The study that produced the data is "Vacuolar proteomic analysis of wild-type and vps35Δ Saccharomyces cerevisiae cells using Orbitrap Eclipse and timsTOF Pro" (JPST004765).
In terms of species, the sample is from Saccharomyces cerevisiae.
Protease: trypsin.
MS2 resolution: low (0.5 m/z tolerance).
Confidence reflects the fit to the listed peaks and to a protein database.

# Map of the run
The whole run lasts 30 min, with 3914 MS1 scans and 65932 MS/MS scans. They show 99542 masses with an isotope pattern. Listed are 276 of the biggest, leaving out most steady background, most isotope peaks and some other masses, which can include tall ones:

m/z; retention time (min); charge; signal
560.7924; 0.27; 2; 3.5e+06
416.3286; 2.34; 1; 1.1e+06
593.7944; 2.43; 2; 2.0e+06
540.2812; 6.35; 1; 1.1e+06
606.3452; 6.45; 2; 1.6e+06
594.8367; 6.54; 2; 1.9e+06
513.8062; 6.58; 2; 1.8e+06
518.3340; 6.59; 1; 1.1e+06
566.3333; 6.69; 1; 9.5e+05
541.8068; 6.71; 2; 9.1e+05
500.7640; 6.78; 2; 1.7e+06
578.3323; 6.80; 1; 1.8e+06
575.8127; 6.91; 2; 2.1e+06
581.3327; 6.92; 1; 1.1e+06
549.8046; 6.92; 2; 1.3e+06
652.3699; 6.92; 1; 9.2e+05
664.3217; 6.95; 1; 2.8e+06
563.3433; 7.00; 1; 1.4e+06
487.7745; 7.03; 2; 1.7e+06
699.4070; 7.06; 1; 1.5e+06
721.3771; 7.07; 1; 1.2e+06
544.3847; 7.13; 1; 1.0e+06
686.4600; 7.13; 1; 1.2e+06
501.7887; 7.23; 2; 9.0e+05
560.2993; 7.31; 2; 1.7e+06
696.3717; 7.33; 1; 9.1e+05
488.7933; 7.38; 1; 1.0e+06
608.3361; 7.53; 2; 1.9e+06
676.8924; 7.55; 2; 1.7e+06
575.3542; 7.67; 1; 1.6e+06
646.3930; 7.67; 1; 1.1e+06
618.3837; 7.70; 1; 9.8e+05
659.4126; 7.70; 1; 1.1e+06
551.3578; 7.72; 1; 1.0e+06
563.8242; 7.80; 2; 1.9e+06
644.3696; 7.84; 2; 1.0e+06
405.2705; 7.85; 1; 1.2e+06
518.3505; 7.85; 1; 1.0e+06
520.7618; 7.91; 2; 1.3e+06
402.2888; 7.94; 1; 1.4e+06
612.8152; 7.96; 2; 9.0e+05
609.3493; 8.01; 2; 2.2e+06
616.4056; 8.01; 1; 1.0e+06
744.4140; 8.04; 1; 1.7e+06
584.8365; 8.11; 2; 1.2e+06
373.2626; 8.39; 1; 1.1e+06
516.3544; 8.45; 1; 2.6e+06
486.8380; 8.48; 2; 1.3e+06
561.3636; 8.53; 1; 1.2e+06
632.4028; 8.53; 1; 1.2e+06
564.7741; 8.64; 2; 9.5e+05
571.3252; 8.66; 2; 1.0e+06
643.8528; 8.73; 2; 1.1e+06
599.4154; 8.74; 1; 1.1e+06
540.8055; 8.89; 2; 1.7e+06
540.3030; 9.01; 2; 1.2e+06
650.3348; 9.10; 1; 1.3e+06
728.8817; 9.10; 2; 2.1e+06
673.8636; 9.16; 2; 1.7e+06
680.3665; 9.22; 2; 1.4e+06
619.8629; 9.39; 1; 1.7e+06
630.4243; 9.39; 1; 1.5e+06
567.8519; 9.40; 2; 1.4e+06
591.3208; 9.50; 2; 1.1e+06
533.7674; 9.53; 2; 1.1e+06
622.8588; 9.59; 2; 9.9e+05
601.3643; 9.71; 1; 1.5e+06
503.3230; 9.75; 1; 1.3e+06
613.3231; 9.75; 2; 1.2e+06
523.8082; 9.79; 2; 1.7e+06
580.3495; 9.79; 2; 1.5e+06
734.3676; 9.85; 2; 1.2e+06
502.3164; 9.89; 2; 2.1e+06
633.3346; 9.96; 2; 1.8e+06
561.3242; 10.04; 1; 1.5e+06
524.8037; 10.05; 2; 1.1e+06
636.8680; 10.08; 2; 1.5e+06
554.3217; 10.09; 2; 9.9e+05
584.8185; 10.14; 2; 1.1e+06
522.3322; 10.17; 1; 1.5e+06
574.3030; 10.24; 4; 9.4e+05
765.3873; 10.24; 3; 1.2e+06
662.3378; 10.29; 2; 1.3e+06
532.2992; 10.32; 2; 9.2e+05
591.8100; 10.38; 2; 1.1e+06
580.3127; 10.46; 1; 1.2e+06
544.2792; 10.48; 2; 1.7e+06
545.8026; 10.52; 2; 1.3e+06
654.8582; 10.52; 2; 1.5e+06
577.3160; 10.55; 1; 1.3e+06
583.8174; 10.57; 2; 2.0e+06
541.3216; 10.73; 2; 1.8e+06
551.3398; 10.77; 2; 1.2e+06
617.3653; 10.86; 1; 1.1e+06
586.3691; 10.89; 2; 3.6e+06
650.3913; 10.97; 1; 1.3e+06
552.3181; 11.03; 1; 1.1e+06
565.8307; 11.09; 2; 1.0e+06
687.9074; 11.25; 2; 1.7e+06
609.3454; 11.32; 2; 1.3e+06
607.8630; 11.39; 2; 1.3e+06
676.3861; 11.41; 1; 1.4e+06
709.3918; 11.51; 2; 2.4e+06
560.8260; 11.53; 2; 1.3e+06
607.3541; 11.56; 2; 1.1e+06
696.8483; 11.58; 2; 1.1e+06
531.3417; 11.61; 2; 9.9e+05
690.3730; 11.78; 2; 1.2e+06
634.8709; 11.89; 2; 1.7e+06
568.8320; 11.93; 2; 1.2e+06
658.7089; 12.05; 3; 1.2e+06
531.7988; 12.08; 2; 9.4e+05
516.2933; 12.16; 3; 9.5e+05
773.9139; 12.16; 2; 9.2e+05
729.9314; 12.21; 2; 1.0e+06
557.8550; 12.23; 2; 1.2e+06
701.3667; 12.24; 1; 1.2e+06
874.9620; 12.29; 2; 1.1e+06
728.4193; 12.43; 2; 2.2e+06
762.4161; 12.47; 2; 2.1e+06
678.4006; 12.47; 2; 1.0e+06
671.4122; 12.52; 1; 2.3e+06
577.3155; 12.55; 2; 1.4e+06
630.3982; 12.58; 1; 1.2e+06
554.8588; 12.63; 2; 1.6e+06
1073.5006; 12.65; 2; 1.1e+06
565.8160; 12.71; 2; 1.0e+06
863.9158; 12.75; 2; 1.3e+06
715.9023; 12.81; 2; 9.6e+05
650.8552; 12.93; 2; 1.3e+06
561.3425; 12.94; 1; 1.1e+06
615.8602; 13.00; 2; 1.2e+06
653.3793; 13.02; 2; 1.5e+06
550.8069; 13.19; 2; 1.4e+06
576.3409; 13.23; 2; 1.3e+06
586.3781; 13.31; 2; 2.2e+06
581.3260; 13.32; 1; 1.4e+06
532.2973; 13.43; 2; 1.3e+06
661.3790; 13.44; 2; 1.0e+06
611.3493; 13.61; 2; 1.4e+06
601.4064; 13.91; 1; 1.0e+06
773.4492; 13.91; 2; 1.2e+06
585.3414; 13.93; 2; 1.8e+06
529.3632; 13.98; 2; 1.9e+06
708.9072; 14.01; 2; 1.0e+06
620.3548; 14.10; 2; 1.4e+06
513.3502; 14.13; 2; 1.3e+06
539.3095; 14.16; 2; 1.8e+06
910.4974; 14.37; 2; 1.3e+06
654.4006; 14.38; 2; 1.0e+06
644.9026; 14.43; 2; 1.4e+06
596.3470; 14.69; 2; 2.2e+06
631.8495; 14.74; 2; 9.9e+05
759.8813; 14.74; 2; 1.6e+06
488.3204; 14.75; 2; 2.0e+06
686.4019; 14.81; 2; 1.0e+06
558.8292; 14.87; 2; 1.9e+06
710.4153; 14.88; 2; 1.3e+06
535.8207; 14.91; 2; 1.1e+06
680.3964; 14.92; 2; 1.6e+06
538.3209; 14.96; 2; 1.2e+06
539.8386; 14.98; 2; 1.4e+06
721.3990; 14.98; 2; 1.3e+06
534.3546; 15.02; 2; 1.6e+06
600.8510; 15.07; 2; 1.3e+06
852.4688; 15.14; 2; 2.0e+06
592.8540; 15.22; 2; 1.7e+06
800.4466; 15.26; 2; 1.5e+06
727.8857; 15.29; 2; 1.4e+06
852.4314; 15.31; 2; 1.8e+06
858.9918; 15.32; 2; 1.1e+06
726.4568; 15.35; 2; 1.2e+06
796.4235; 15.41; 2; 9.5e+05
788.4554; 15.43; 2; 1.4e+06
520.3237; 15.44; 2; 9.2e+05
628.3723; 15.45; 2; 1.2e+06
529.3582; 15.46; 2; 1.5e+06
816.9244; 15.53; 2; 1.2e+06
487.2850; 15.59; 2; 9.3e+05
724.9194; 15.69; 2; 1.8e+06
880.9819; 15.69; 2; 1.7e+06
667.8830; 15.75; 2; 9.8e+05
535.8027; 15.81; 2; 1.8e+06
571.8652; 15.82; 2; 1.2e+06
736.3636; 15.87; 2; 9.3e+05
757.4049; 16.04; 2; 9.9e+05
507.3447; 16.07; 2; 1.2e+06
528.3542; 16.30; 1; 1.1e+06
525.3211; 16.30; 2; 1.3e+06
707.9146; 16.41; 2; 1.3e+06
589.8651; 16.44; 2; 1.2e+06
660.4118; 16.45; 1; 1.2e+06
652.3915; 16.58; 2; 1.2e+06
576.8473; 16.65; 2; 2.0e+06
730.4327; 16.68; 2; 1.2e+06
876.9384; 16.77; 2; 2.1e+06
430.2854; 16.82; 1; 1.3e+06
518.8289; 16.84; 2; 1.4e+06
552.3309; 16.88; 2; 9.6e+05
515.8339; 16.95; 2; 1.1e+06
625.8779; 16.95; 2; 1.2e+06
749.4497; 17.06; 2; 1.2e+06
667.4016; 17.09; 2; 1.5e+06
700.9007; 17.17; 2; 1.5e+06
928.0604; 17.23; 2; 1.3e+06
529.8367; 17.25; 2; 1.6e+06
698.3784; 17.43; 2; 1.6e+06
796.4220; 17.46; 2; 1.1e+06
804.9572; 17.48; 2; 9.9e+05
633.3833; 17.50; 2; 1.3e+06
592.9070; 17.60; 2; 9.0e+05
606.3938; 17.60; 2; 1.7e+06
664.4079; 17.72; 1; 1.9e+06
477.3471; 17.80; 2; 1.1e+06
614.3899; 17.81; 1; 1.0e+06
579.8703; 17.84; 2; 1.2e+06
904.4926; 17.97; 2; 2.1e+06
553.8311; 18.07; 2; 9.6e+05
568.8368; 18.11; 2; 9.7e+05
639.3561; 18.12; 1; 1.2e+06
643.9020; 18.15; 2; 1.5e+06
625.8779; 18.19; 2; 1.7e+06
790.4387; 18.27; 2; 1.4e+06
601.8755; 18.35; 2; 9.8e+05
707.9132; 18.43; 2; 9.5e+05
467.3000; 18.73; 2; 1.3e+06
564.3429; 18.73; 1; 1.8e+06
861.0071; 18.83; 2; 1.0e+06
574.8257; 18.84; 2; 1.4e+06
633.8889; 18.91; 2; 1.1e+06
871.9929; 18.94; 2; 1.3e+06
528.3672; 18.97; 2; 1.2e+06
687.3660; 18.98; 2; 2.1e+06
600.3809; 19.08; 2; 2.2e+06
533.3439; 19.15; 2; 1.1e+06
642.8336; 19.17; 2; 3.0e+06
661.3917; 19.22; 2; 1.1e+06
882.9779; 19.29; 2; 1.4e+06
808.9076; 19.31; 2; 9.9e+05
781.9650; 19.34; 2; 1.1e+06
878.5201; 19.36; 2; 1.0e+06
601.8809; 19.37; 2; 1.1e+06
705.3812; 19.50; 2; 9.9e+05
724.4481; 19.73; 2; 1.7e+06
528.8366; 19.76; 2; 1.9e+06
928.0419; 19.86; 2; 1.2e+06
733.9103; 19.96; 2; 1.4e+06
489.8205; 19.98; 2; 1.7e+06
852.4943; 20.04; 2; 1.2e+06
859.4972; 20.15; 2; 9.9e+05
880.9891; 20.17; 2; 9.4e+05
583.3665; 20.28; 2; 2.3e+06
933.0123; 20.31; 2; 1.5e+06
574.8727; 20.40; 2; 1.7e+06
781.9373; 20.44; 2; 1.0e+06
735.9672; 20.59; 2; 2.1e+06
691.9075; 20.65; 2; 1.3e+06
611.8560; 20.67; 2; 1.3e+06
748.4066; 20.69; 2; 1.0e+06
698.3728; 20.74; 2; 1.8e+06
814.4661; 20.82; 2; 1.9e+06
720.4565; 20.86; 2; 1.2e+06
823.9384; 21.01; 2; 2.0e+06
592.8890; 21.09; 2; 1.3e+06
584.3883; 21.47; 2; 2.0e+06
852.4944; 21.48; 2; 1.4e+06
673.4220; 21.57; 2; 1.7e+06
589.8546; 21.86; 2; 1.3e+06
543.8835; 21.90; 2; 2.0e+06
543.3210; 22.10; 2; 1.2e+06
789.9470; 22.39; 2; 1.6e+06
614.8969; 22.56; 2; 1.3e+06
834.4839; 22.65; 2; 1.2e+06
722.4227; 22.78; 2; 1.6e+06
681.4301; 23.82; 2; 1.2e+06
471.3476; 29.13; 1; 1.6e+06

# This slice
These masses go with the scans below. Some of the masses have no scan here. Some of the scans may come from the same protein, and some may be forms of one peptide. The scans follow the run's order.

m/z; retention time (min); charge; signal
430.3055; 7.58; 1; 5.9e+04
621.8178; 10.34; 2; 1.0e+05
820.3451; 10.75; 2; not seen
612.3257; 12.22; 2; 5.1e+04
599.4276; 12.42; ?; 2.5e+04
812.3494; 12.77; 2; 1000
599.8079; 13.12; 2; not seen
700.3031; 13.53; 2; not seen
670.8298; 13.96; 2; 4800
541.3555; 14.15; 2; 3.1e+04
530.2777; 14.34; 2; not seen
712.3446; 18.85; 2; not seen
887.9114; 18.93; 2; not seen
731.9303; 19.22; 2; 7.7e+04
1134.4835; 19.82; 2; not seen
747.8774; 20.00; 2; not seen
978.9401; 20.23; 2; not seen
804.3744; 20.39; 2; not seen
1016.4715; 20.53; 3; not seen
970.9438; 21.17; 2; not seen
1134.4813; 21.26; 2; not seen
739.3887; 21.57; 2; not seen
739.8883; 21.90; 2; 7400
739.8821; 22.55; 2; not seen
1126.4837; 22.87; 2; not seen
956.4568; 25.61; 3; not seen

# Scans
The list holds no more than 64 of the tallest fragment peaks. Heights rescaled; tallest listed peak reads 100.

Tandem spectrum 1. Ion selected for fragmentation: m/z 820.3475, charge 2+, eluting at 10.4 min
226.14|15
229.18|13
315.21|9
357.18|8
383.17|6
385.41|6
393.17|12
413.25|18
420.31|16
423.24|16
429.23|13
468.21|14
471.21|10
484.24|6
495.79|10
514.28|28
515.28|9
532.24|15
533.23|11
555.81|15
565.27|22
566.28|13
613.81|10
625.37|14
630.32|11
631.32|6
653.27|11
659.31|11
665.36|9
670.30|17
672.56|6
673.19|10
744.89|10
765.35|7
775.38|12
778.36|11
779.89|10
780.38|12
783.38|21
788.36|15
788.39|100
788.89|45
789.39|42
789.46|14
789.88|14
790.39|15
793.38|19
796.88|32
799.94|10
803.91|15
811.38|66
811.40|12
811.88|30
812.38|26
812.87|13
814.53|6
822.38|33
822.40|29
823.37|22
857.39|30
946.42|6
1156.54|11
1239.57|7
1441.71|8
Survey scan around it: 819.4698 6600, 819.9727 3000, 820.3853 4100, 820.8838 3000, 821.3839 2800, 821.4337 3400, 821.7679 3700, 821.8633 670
Assignment: HSMQGEIYEDAM[Oxidation]GR (90%)
What each peak is: p-H2O 2+ 811.38, y7 857.39, y5 565.27, b7 783.38, b6 670.30, y7 2+ 429.23, y10 1156.54, b6-NH3 653.27, b7-H2O 765.35, b7-H2O 2+ 383.17, b4 484.24, b8 946.42

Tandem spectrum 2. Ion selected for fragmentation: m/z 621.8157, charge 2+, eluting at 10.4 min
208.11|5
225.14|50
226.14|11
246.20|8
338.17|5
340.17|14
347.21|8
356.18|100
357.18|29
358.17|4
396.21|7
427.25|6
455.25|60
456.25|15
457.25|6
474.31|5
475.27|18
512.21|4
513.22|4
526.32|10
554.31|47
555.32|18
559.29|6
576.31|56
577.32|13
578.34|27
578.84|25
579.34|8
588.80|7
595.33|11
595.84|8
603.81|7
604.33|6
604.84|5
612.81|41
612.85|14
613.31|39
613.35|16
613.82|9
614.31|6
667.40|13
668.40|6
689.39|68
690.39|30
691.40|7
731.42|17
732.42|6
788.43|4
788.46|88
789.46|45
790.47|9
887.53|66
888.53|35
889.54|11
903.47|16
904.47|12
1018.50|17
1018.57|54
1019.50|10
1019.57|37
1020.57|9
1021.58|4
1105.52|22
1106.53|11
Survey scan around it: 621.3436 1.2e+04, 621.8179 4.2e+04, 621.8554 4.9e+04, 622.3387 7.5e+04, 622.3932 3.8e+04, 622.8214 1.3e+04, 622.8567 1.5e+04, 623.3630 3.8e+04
Assignment: SHMVVLTQGDR (99%)
What each peak is: b3 356.18, y7 788.46, y6 689.39, y8 887.53, b4 455.25, y5 576.31, y9 1018.57, b2 225.14, b5 554.31, y7 isotope 789.46, p-H2O 2+ 612.81, y8 isotope 888.53, y6 isotope 690.39, b3 isotope 357.18, y10 2+ 578.34, b5 isotope 555.32, y4 475.27, b4 isotope 456.25, y5 isotope 577.32, b6 667.40, y9 isotope 1019.50, y3 347.21, a4 427.25, b6 isotope 668.40, y5-NH3 559.29, b3-H2O 338.17, b2-NH3 208.11

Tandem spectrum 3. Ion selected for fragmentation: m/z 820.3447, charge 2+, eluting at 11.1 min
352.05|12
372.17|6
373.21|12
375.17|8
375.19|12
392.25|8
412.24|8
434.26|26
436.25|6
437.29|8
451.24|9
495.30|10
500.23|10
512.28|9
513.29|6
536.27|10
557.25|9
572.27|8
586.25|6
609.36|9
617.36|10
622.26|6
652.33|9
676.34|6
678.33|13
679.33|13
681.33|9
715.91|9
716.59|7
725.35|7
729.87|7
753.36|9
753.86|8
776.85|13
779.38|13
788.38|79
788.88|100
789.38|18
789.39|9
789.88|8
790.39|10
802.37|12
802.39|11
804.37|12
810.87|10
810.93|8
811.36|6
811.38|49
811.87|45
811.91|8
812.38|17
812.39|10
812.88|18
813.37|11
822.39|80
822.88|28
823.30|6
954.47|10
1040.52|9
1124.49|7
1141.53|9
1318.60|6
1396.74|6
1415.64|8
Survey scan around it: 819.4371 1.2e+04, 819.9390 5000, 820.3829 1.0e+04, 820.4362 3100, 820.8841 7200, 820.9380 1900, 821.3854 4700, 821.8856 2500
Assignment: HSM[Oxidation]QGEIYEDAMGR (90%)
What each peak is: p-H2O 2+ 811.38, y4 434.26, y6 678.33, b4 500.23, y8 954.47, b5 557.25, y7-H2O 2+ 412.24, y12 1415.64, b3 372.17

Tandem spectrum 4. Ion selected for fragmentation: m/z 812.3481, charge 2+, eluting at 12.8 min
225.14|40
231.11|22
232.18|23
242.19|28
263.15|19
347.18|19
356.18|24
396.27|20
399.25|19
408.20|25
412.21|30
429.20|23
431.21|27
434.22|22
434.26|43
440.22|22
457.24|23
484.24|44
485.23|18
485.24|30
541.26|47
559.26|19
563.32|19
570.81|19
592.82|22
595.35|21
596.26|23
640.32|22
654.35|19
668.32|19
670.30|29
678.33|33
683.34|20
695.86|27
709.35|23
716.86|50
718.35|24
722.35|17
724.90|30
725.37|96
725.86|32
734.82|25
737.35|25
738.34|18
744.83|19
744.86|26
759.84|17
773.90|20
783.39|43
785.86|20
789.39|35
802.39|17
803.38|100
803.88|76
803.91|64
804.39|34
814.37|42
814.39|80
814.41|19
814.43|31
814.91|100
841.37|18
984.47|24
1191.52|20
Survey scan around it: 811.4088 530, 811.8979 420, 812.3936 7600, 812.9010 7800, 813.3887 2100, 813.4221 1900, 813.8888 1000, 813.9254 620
Relative to scan 3, the neutral mass is about 15.99 Da lighter. The peaks in common include that scan's y4 and y6. Moved by the same mass: scan 3's b3 to 356.18, b4 to 484.24, b5 to 541.26.
Assignment: HSMQGEIYEDAMGR (99%)
What each peak is: p-H2O 2+ 803.38, b13 2+ 725.37, b5 541.26, b4 484.24, y4 434.26, b7 783.39, b2 225.14, y6 678.33, b6 670.30, b3 356.18, y2 232.18, y10 2+ 570.81, b4 isotope 485.23, y7 841.37

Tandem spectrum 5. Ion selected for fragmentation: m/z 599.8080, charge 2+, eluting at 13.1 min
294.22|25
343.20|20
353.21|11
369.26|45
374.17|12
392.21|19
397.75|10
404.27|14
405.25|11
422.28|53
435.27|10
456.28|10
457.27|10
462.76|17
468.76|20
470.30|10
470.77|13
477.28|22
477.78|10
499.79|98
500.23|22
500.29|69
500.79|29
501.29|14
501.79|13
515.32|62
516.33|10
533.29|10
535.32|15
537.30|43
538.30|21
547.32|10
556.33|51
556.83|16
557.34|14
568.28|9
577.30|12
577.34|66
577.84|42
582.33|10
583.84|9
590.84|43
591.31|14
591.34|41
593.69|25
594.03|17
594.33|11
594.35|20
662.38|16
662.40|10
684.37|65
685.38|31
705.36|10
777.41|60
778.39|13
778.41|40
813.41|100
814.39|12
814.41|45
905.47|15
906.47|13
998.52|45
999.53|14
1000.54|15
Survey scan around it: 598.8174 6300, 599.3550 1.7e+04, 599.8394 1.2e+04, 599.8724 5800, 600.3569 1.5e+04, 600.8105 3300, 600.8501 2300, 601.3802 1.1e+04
Assignment: SLK[Carbamidomethyl]EFDQFK (75%)
What each peak is: y6 813.41, y7 2+ 499.79, y5 684.37, b4 515.32, b6 777.41, y3 422.28, y8 2+ 556.33, b3-NH3 369.26, y7 998.52, p-H2O 2+ 590.84, y4 537.30, y5 isotope 685.38, y2 294.22, b5 662.38, b7 905.47, y3-H2O 404.27, y7 isotope 999.53, b6 isotope 778.39, y6 isotope 814.39, b4 isotope 516.33

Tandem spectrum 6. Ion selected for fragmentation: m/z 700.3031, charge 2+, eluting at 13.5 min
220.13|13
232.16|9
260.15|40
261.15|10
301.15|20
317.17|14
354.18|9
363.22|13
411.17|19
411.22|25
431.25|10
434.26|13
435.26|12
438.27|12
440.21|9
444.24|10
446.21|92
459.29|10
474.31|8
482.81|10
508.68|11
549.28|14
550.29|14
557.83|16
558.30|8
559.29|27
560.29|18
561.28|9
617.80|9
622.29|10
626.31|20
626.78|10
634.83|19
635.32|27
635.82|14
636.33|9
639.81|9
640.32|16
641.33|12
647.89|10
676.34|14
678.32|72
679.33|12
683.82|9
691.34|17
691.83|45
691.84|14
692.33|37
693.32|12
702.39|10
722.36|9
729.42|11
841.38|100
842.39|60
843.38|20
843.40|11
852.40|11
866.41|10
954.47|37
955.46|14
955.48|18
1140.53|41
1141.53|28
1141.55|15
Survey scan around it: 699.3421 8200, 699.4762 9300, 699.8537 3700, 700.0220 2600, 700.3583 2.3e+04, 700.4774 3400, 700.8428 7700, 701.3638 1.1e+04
Against scan 4, this peptide measures about 224.09 Da lighter. Recurring here: that scan's y4, y6 and y7. Shifted by that mass: that scan's b4 to 260.15 (b2 here), b5 to 317.17 (b3 here), b6 to 446.21 (b4 here), b7 to 559.29 (b5 here).
Assignment: MQGEIYEDAMGR (99%)
What each peak is: y7 841.38, b4 446.21, y6 678.32, y7 isotope 842.39, y10 1140.53, b2 260.15, y8 954.47, y10 isotope 1141.53, b5 559.29, y11 2+ 634.83, p-H2O 2+ 691.34, b3 317.17, y5 549.28, y8 isotope 955.46, y3 363.22, y4 434.26, y6 isotope 679.33, y2 or a2 232.16, b6 722.36

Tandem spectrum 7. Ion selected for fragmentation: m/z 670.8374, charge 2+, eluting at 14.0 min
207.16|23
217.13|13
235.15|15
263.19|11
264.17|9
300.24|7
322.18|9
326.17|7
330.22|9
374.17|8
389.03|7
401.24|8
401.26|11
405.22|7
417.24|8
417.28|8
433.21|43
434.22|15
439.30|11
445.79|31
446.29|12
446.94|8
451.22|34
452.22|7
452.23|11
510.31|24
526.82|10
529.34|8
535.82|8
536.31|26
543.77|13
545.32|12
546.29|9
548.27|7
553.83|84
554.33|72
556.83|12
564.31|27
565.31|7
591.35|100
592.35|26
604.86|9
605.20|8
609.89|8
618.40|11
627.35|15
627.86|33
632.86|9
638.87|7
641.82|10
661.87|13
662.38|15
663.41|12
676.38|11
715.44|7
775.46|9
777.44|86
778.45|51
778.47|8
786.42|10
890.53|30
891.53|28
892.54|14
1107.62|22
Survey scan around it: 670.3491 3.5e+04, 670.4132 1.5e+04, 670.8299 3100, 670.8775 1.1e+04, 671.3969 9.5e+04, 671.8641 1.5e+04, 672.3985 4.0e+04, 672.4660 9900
Assignment: SFSEIK[Carboxymethyl]SSLER (75%)
What each peak is: y5 591.35, y6 777.44, y9 2+ 553.83, y6 isotope 778.45, b4-H2O 433.21, b4 451.22, y7 2+ 445.79, y7 890.53, b5 564.31, a5 536.31, y5 isotope 592.35, y8 2+ or b9-H2O 2+ 510.31, a2 207.16, y10 2+ 627.35, b2 235.15, b4-H2O isotope 434.22, p-H2O 2+ 661.87, b2-H2O 217.13, b3 322.18, y3 417.24, b5 isotope 565.31, b4 isotope 452.22

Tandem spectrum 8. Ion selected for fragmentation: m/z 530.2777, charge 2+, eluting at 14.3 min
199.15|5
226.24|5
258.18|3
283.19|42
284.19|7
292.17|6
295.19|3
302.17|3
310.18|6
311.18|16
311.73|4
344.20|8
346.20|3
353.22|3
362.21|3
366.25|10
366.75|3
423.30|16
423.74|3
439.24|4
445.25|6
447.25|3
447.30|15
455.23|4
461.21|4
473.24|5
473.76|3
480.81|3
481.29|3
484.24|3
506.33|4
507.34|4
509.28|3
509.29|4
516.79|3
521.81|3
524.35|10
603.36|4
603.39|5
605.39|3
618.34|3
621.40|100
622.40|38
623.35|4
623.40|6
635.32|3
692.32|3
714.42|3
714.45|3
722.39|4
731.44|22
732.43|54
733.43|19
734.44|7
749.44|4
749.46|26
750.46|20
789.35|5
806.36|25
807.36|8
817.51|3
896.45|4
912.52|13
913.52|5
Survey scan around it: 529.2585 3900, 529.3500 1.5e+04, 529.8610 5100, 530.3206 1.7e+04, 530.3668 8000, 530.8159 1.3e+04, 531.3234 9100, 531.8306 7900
Assignment: FYQPTYLK (95%); alternatively FYQPTLYK (5%)
These differ by one swap of neighbours.
What each peak is for the first candidate: y5 621.40, y6-NH3 732.43, a2 283.19, y5 isotope 622.40, y6 749.46, y6-H2O 731.44, y6-NH3 isotope 733.43, b2 311.18, y3 423.30, y7 912.52, y6-H2O 2+ 366.25, y4 524.35, b7 913.52, y5-H2O 603.39, b3 439.24, y4-H2O 506.33, b7-NH3 896.45

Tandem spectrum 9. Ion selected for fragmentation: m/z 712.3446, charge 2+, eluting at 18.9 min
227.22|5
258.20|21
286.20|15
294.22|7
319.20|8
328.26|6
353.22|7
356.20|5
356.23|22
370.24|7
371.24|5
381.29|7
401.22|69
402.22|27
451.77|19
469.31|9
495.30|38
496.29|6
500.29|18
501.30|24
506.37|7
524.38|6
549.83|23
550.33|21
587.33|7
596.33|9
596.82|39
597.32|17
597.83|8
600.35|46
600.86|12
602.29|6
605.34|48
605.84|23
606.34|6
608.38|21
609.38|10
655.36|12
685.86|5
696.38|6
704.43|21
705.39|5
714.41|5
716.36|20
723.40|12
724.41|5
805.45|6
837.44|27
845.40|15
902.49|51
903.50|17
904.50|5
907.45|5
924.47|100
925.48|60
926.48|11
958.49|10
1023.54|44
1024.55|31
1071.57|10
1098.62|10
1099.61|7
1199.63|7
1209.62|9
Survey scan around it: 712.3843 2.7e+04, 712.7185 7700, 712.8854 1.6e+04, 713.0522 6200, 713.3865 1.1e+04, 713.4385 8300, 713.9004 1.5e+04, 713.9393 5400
Assignment: DVWVSNDLSNFK (99%)
What each peak is: y8 924.47, b3 401.22, y8 isotope 925.48, y10 2+ 605.34, y9 1023.54, y4 495.30, y9 isotope 1024.55, y7 837.44, y5 608.38, b4 500.29, y6 723.40, y5 isotope 609.38, y10-H2O 2+ 596.33, y10 1209.62, y2 294.22, b5 587.33, y6-H2O 2+ 353.22, y4 isotope 496.29, y8-NH3 907.45, y6 isotope 724.41

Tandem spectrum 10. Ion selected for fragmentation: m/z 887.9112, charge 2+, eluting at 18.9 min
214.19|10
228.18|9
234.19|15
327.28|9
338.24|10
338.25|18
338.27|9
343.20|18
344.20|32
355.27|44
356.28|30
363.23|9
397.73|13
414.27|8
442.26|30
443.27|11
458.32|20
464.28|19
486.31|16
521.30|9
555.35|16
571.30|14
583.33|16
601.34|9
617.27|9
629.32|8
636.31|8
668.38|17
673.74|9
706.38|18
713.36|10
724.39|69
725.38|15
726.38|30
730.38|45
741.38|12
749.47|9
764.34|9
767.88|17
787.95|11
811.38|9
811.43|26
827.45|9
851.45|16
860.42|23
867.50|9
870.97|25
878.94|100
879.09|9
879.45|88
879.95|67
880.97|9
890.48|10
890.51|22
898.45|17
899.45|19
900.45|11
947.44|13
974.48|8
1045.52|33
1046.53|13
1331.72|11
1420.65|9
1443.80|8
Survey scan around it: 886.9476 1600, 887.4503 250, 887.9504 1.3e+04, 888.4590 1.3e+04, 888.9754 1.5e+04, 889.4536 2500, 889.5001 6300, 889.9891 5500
Assignment: QLIMDEFSSPYTESK (99%)
What each peak is: p-H2O 2+ 878.94, y6 724.39, b6 730.38, b3 355.27, y9 1045.52, y7 811.43, b7-NH3 860.42, a4 458.32, y4 464.28, b3-NH3 338.25, y6-H2O 706.38, y8 898.45, b4 486.31, b5-H2O 583.33, y2 234.19, y6 isotope 725.38, y9 isotope 1046.53, b8-NH3 947.44, b6-NH3 713.36, a2 214.19, a3 327.28, b5 601.34, y3 363.23, y12 1420.65

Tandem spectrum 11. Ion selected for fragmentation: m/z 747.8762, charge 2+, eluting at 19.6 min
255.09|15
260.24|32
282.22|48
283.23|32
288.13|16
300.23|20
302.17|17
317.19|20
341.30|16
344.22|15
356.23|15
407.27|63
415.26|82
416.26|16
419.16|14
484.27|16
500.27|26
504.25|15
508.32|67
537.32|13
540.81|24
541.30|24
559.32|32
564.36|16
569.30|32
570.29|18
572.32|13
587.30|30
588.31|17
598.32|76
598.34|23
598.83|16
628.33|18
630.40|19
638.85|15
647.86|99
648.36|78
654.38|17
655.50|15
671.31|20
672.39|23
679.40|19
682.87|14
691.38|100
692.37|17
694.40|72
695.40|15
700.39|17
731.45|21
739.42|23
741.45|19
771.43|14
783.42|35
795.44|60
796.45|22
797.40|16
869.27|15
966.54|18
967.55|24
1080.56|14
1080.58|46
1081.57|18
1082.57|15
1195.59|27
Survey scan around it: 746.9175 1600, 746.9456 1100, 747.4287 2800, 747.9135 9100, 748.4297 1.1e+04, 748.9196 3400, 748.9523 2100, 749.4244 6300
Assignment: ISVDN[Deamidated]GLTWTM[Oxidation]LK (65%)
What each peak is: y12 2+ 691.38, y11 2+ 647.86, b4 415.26, y10 2+ 598.32, y5 694.40, y4 508.32, y3 407.27, y6 795.44, b3-H2O 282.22, y9 1080.58, b8-H2O 783.42, b6-H2O 569.30, y2 260.24, b6 587.30, y10 1195.59, y9 2+ 540.81, a7 672.39, y6 isotope 796.45, b3 300.23, y9 isotope 1081.57, b7 700.39, b4 isotope 416.26, y5 isotope 695.40

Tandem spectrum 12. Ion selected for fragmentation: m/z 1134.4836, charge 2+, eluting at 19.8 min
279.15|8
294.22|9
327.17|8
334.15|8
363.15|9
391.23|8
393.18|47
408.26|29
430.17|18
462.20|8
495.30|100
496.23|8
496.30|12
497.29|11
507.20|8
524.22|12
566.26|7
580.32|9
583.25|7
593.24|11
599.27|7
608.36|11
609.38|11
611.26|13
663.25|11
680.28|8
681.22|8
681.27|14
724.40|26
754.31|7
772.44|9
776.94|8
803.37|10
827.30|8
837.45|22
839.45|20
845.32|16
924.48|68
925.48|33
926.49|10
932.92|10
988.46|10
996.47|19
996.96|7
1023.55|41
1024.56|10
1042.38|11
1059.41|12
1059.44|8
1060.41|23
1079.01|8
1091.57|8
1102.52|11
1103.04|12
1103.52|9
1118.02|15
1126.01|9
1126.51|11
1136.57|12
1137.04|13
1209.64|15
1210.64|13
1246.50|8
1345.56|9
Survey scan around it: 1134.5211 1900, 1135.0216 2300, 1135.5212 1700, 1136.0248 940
Against scan 9, the neutral mass is about 844.28 Da heavier. Recurring here: that scan's y2, y4, y5, y7, y8, y9 and y10.
Assignment: YNDMSSM[Oxidation]DVWVSNDLSNFK (98%)
What each peak is: y4 495.30, y8 924.48, b3 393.18, y9 1023.55, y8 isotope 925.48, y3 408.26, y7 837.45, b7 845.32, y10 1209.64, b6-NH3 681.27, y10 isotope 1210.64, b5 611.26, b4 524.22, b9 1059.41, b5-H2O 593.24, b9-NH3 1042.38, y5 608.36, y9 isotope 1024.56, y2 294.22, b7-H2O 827.30, b6-H2O 680.28, y3-NH3 391.23, y13-H2O 2+ 776.94, b4-NH3 507.20, a5 583.25

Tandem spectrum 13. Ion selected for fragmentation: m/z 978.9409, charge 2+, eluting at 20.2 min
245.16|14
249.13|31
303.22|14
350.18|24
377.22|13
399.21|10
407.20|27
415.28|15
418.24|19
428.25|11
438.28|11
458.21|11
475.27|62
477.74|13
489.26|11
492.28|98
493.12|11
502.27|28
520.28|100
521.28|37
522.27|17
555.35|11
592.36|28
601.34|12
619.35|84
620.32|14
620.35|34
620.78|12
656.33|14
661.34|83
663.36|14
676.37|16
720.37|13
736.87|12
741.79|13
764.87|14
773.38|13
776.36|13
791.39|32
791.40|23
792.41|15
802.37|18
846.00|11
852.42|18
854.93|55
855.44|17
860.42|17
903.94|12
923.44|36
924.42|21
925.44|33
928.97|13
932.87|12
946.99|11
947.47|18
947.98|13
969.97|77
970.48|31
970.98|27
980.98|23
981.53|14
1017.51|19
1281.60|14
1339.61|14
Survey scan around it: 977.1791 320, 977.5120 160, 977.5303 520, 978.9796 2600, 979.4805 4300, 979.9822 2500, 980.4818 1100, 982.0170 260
Assignment: M[Oxidation]TTGIVGDGSVFDWGDQR (99%)
What each peak is: b5 520.28, a5 492.28, b6 619.35, y5 661.34, p-H2O 2+ 969.97, y4 475.27, y16 2+ 854.93, b5 isotope 521.28, y7 923.44, b8 791.39, b2 249.13, b5-H2O 502.27, b4 407.20, b3 350.18, y7 isotope 924.42, y3 418.24, b7 676.37, y2 303.22, b6 isotope 620.32, y11 1281.60, b8-H2O 773.38, y6 776.36, b6-H2O 601.34, y9 2+ 555.35, y4-NH3 458.21

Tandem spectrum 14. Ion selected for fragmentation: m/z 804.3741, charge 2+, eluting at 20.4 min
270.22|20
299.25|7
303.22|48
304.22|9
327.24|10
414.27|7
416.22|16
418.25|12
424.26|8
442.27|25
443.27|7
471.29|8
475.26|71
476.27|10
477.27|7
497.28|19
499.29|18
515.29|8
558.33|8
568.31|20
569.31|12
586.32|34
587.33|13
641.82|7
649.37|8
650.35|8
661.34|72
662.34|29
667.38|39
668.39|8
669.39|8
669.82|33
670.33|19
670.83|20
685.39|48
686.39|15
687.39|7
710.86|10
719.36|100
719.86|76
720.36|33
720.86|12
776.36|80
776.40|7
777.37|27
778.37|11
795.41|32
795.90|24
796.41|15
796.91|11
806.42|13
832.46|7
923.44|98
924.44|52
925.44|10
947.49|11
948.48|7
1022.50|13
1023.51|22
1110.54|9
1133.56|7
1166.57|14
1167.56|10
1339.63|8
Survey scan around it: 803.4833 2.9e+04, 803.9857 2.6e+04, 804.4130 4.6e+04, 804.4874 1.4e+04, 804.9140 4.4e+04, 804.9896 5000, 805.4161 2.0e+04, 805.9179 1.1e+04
Against scan 13, the neutral mass is about 349.13 Da lighter. Shared peaks include scan 13's y2, y3, y4, y5, y6 and y7. Shifted by that mass: scan 13's b6 to 270.22 (b3 here), b7 to 327.24 (b4 here), b8 to 442.27 (b5 here).
Assignment: GIVGDGSVFDWGDQR (99%)
What each peak is: y13 2+ 719.36, y7 923.44, y6 776.36, y5 661.34, y4 475.26, y7 isotope 924.44, b8 685.39, y2 303.22, b8-H2O 667.38, b7 586.32, y12 2+ 669.82, p-H2O 2+ 795.41, y5 isotope 662.34, b5 442.27, b7-H2O 568.31, b3 270.22, b6 499.29, b8 isotope 686.39, y10 1166.57, b7 isotope 587.33, y8 1022.50, y3 418.25, b10 947.49, y4 isotope 476.27, y10 isotope 1167.56, b4 327.24, a6 471.29, b8-H2O isotope 668.39, a7 558.33, b5-H2O 424.26, b10 isotope 948.48, a5 414.27, b11 1133.56, b5 isotope 443.27, a4 299.25, b9 832.46

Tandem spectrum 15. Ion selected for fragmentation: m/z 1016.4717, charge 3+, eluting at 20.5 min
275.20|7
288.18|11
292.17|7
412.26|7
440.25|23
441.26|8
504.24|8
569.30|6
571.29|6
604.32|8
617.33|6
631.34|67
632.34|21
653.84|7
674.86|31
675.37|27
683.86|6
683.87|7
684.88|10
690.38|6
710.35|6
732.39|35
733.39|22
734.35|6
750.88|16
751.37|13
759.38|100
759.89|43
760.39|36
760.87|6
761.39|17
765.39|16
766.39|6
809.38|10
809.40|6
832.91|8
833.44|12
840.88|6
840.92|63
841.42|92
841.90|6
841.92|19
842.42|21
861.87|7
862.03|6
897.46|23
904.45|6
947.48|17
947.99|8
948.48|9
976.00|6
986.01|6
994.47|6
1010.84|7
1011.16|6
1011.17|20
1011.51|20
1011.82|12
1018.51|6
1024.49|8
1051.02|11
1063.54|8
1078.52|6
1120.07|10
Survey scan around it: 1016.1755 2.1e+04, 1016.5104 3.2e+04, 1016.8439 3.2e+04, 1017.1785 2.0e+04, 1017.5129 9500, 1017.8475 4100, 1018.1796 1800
Assignment: TWTEYQLETTIYPNEVMNTTPDGSGAK selected as M+1 (90%)
What each peak is: y15 2+ 759.38, y7 631.34, y16 2+ 840.92, y8 732.39, y17 2+ 897.46, y7 isotope 632.34, y10 947.48, b12 2+ 765.39, y9 833.44, b2 288.18, b6 809.38, y18 2+ 947.99, y3 275.20, y13 2+ 653.84, b7-H2O 904.45, b16-H2O 2+ 976.00, y11 1078.52, b14-H2O 2+ 862.03

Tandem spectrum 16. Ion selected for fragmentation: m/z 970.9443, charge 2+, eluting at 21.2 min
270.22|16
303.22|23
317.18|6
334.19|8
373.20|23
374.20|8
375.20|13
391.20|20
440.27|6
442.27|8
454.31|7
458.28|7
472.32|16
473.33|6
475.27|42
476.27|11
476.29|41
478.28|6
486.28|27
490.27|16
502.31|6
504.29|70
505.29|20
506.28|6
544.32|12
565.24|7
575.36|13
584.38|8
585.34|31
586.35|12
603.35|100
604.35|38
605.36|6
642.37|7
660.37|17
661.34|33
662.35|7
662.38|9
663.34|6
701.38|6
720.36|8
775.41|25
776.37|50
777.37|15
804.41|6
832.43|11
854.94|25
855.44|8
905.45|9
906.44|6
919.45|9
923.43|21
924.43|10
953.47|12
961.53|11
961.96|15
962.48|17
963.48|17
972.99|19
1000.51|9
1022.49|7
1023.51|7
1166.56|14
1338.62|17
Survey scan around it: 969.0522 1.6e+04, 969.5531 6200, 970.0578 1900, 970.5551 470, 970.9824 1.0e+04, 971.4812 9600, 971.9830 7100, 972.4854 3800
Relative to scan 13, this peptide measures about 15.99 Da lighter. Shared peaks include scan 13's y2, y4, y5, y6, y7 and y16 2+. Shifted by that mass: that scan's b3 to 334.19, b4 to 391.20, b5 to 504.29, b6 to 603.35, b7 to 660.37.
Assignment: MTTGIVGDGSVFDWGDQR (99%)
What each peak is: b6 603.35, b5 504.29, y6 776.37, y4 475.27, b6 isotope 604.35, y5 661.34, b6-H2O 585.34, b5-H2O 486.28, b8 775.41, y16 2+ 854.94, b4-H2O 373.20, y2 303.22, y7 923.43, b5 isotope 505.29, b4 391.20, y12 1338.62, b7 660.37, y6 isotope 777.37, p-H2O 2+ 961.96, y10 1166.56, a6 575.36, b6-H2O isotope 586.35, b9 832.43, y7 isotope 924.43, y7-H2O or y17 2+ 905.45, b11-H2O 1000.51, b10 919.45, b3 334.19, b7-H2O 642.37, y5 isotope 662.35, y8 1022.49, y4-NH3 458.28, b3-NH3 317.18

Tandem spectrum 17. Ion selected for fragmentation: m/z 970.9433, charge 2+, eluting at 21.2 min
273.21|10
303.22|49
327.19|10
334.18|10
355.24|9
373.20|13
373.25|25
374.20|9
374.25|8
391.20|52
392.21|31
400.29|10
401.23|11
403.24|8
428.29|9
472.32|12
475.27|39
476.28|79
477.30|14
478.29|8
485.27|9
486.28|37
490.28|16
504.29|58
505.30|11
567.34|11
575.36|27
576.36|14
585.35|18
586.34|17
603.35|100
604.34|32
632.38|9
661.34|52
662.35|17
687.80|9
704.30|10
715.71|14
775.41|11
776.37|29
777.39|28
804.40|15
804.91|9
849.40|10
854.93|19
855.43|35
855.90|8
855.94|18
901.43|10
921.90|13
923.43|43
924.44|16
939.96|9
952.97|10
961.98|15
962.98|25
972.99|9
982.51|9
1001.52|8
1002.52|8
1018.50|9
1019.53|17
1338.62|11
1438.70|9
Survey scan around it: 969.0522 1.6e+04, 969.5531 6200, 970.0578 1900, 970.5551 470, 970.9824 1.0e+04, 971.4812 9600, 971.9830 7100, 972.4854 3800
Same precursor as scan 16 and at about the same time. The peaks in common include that scan's b8, y2, y4, y5, y6, y7, y12 and y16 2+.
Assignment: MTTGIVGDGSVFDWGDQR (99%)
What each peak is: b6 603.35, a5 476.28, b5 504.29, b4 391.20, y5 661.34, y2 303.22, y7 923.43, y4 475.27, b5-H2O 486.28, b6 isotope 604.34, y6 776.37, a6 575.36, b4-H2O 373.25, y16 2+ 854.93, b6-H2O 585.35, y5 isotope 662.35, y7 isotope 924.44, y15 2+ or a9 804.40, p-H2O 2+ 961.98, y3-NH3 401.23, b5 isotope 505.30, b8 775.41, y12 1338.62, b10-H2O 901.43, b3 334.18, a7 632.38, b11 1018.50, a14 1438.70

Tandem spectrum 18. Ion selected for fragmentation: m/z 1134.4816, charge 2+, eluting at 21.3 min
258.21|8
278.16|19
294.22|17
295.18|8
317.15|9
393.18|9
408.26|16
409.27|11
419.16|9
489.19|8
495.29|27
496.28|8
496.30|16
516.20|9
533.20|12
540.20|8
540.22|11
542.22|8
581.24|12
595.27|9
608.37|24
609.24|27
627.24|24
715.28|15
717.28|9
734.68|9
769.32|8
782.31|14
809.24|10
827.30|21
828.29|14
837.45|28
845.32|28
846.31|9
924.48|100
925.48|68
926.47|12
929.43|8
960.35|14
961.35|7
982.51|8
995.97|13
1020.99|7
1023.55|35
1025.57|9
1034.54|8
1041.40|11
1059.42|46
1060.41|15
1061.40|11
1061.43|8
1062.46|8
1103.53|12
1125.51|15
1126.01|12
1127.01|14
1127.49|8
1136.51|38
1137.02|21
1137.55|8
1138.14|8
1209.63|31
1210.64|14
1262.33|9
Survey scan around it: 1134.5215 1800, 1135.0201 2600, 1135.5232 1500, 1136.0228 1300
Same precursor as scan 12. A modification may sit on another residue here, which would move the fragments between the two sites. Recurring here: that scan's y2, y3, y4, y5, y7, y8, y9 and y10.
Assignment: YNDM[Oxidation]SSMDVWVSNDLSNFK (98%)
What each peak is: y8 924.48, y8 isotope 925.48, b9 1059.42, y9 1023.55, y10 1209.63, y7 837.45, b7 845.32, y4 495.29, b5-H2O 609.24, y5 608.37, b5 627.24, b7-H2O 827.30, b2 278.16, y2 294.22, y3 408.26, p-H2O 2+ 1125.51, b9 isotope 1060.41, b8 960.35, y10 isotope 1210.64, y17 2+ 995.97, b4 540.22, b9-H2O 1041.40, b7 isotope 846.31, b3 393.18, y4 isotope 496.28, y16-H2O 2+ 929.43, b8 isotope 961.35

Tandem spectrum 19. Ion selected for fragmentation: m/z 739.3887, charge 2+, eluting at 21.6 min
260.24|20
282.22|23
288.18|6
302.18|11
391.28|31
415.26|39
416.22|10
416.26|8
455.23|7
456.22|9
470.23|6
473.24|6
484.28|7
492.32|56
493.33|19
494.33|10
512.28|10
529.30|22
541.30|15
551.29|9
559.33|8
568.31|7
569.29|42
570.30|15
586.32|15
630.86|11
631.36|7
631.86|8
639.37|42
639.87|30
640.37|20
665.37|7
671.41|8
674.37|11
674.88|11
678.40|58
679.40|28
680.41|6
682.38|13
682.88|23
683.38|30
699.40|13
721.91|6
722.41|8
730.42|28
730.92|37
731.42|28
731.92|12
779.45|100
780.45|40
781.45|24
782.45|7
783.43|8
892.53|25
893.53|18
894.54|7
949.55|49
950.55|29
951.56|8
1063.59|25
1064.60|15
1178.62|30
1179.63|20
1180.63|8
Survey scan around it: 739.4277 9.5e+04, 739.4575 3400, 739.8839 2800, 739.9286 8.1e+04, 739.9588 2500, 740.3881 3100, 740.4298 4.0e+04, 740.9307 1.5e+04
Assignment: ISVDNGLTWTMLK (99%)
What each peak is: y6 779.45, y5 678.40, y4 492.32, y8 949.55, y11 2+ 639.37, b6-NH3 569.29, y6 isotope 780.45, b4 415.26, y3 391.28, y10 1178.62, y8 isotope 950.55, p-H2O 2+ 730.42, y5 isotope 679.40, y7 892.53, y9 1063.59, b3-H2O 282.22, y12 2+ 682.88, b5 529.30, y10 isotope 1179.63, y2 260.24, y4 isotope 493.33, y7 isotope 893.53, b6 586.32, y9 isotope 1064.60, b6-NH3 isotope 570.30, b7 699.40, b7-NH3 682.38, b5-NH3 512.28, b4 isotope 416.22, a7 671.41, b8-NH3 783.43, b6-H2O 568.31

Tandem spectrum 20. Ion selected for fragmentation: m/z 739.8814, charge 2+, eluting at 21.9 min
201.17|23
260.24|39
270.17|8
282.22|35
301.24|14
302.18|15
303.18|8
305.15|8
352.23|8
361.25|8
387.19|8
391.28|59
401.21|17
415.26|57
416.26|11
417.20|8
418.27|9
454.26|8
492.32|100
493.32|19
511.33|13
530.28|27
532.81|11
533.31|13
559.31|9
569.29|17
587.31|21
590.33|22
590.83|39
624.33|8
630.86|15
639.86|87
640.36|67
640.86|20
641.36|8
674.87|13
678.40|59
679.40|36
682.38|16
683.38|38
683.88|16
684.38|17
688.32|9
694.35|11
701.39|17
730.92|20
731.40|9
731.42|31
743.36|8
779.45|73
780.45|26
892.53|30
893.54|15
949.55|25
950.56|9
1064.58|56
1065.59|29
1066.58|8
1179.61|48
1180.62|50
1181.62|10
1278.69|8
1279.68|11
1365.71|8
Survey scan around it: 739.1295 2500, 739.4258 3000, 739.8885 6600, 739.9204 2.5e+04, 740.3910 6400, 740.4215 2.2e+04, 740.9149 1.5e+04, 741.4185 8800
Relative to scan 19, this peptide measures about 0.99 Da heavier. The peaks in common include scan 19's y2, y3, y4, y5, y6, y7, y8 and y11 2+.
Assignment: ISVDN[Deamidated]GLTWTMLK (99%)
What each peak is: y4 492.32, y11 2+ 639.86, y6 779.45, y3 391.28, y5 678.40, b4 415.26, y9 1064.58, y10 1179.61, y2 260.24, y12 2+ or b7-NH3 683.38, b3-H2O 282.22, y7 892.53, y9 isotope 1065.59, b5 530.28, y6 isotope 780.45, y8 949.55, b2 201.17, y10 2+ 590.33, b6 587.31, p-H2O 2+ 730.92, y4 isotope 493.32, b6-H2O 569.29, b7-H2O 682.38, y7 isotope 893.54, b4 isotope 416.26, y9 2+ 532.81, y8 isotope 950.56, a6 559.31, y11 1278.69, y12 1365.71, a4 387.19

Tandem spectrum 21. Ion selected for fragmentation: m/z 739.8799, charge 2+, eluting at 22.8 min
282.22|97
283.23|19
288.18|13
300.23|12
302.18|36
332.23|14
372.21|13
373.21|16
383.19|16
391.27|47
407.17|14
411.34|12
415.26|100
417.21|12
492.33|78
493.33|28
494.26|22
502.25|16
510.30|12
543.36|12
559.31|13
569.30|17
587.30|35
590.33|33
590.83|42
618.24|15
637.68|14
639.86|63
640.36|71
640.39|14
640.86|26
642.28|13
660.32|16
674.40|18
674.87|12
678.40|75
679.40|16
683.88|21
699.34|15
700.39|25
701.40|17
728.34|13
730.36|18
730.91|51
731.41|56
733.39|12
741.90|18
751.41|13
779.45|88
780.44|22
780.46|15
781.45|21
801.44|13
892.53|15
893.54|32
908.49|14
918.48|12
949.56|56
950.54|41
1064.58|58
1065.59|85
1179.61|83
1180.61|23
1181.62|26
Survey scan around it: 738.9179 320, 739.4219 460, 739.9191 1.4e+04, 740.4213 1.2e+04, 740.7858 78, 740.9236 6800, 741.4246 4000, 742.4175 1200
The same precursor as scan 20. Recurring here: scan 20's y5, y6, y7, y8, y9, y10, y10 2+ and y11 2+.
Assignment: ISVDN[Deamidated]GLTWTMLK (98%)
What each peak is: b4 415.26, b3-H2O 282.22, y6 779.45, y10 1179.61, y4 492.33, y5 678.40, y11 2+ 639.86, y9 1064.58, y8 949.56, p-H2O 2+ 730.91, y3 391.27, y8 isotope 950.54, b6 587.30, y10 2+ 590.33, y4 isotope 493.33, b7 700.39, y10 isotope 1180.61, y6 isotope 780.44, b6-H2O 569.30, y3-H2O 373.21, y5 isotope 679.40, a5 502.25, y7 892.53, a6 559.31, b8 801.44, b3 300.23

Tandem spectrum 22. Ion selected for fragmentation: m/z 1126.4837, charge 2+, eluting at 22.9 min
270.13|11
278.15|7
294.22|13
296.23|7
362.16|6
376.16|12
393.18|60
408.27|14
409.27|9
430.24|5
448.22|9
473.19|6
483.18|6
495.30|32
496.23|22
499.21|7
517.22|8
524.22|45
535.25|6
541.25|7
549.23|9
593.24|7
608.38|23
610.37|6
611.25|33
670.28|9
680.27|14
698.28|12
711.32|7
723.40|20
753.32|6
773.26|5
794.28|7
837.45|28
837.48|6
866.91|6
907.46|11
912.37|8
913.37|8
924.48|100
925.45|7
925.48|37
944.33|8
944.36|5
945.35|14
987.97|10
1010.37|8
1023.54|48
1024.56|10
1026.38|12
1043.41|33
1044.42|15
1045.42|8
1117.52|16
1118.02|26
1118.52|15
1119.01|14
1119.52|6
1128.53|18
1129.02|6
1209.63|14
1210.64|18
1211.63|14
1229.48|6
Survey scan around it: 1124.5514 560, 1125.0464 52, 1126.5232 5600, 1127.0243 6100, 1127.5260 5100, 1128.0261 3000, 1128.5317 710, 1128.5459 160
Compared with scan 18, the neutral mass is about 16.00 Da lighter. Recurring here: scan 18's y2, y3, y4, y5, y7, y8, y9 and y10. Moved by the same mass, divided by the ion's charge: scan 18's b4 to 524.22, b5 to 611.25, b8 to 944.33, b9 to 1043.41, y17 2+ to 987.97.
Assignment: YNDMSSMDVWVSNDLSNFK (99%)
What each peak is: y8 924.48, b3 393.18, y9 1023.54, b4 524.22, b9 1043.41, b5 611.25, y4 495.30, y7 837.45, y5 608.38, y6 723.40, p-H2O 2+ 1117.52, b9 isotope 1044.42, y10 1209.63, b6-H2O 680.27, y3 408.27, y2 294.22, b9-NH3 1026.38, b6 698.28, b3-NH3 376.16, y8-NH3 907.46, y17 2+ 987.97, y9 isotope 1024.56, a6 670.28, b8 944.33, b2 278.15, b5-H2O 593.24, y8 isotope 925.45, b10 1229.48

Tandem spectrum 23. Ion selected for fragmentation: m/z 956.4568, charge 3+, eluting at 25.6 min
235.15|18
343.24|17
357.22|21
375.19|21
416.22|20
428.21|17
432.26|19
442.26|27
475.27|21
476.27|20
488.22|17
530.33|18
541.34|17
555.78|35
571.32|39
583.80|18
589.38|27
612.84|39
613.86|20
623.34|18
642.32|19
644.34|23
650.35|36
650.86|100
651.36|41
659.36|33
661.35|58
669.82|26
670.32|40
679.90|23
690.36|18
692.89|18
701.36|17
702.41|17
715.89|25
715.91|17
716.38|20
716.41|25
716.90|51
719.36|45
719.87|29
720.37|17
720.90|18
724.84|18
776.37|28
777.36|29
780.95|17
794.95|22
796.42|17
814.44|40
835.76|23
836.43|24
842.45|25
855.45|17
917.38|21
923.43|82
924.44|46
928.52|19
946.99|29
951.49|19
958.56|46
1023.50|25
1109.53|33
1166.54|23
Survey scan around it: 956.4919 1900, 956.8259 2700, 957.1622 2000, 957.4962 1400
Compared with scan 16, this peptide measures about 926.47 Da heavier. Recurring here: scan 16's y4, y5, y6, y7 and y10.
Assignment: EGSTPTAGILMTTGIVGDGSVFDWGDQR (90%)
What each peak is: y7 923.43, y5 661.35, y7 isotope 924.44, y13 2+ 719.36, b9 814.44, b14-H2O 2+ 650.35, y9 1109.53, b14 2+ 659.36, y6 776.37, y12 2+ 669.82, b18-H2O 2+ 842.45, b15 2+ 715.89, b7 644.34, y10 1166.54, b4 375.19, b4-H2O 357.22, y4 475.27, y10 2+ 583.80, b8 701.36, b9-H2O 796.42

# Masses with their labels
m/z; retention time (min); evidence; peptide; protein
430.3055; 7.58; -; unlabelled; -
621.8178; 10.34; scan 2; SHMVVLTQGDR; PEP1
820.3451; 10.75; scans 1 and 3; HSMQGEIYEDAM[Oxidation]GR; PEP1
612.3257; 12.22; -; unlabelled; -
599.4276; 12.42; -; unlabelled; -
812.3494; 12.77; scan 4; HSMQGEIYEDAMGR; PEP1
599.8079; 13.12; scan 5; SLK[Carbamidomethyl]EFDQFK (uncertain); PEP1, if the peptide is right
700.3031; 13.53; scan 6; MQGEIYEDAMGR; PEP1
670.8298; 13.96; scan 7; SFSEIK[Carboxymethyl]SSLER (uncertain); PEP1, if the peptide is right
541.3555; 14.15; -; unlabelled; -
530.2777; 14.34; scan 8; FYQPTYLK; PEP1
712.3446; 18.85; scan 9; DVWVSNDLSNFK; PEP1
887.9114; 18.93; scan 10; QLIMDEFSSPYTESK; PEP1
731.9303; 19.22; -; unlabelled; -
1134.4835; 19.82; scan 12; YNDMSSM[Oxidation]DVWVSNDLSNFK; PEP1
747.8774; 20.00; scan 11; ISVDN[Deamidated]GLTWTM[Oxidation]LK (uncertain); PEP1, if the peptide is right
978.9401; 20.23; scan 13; M[Oxidation]TTGIVGDGSVFDWGDQR; PEP1
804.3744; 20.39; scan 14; GIVGDGSVFDWGDQR; PEP1
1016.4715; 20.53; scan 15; TWTEYQLETTIYPNEVMNTTPDGSGAK selected as M+1; PEP1
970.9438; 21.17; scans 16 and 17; MTTGIVGDGSVFDWGDQR; PEP1
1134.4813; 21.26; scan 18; YNDM[Oxidation]SSMDVWVSNDLSNFK; PEP1
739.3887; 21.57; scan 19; ISVDNGLTWTMLK; PEP1
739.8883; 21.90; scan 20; ISVDN[Deamidated]GLTWTMLK; PEP1
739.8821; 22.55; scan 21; ISVDN[Deamidated]GLTWTMLK; PEP1
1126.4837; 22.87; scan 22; YNDMSSMDVWVSNDLSNFK; PEP1
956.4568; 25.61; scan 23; EGSTPTAGILMTTGIVGDGSVFDWGDQR; PEP1

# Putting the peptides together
- Scans 1, 2, 3, 4, 6, 8, 9, 10, 12, 13, 14, 15, 16, 17, 18, 19, 20, 21, 22 and 23: 12 peptides of Vacuolar protein sorting/targeting protein VPS10 (PEP1, P32319). These scans cover residues 234-248, 278-307, 317-330, 378-385, 416-428, 458-485 and 541-567 of its 1579 residues. Scans 5, 7 and 11 may belong here too.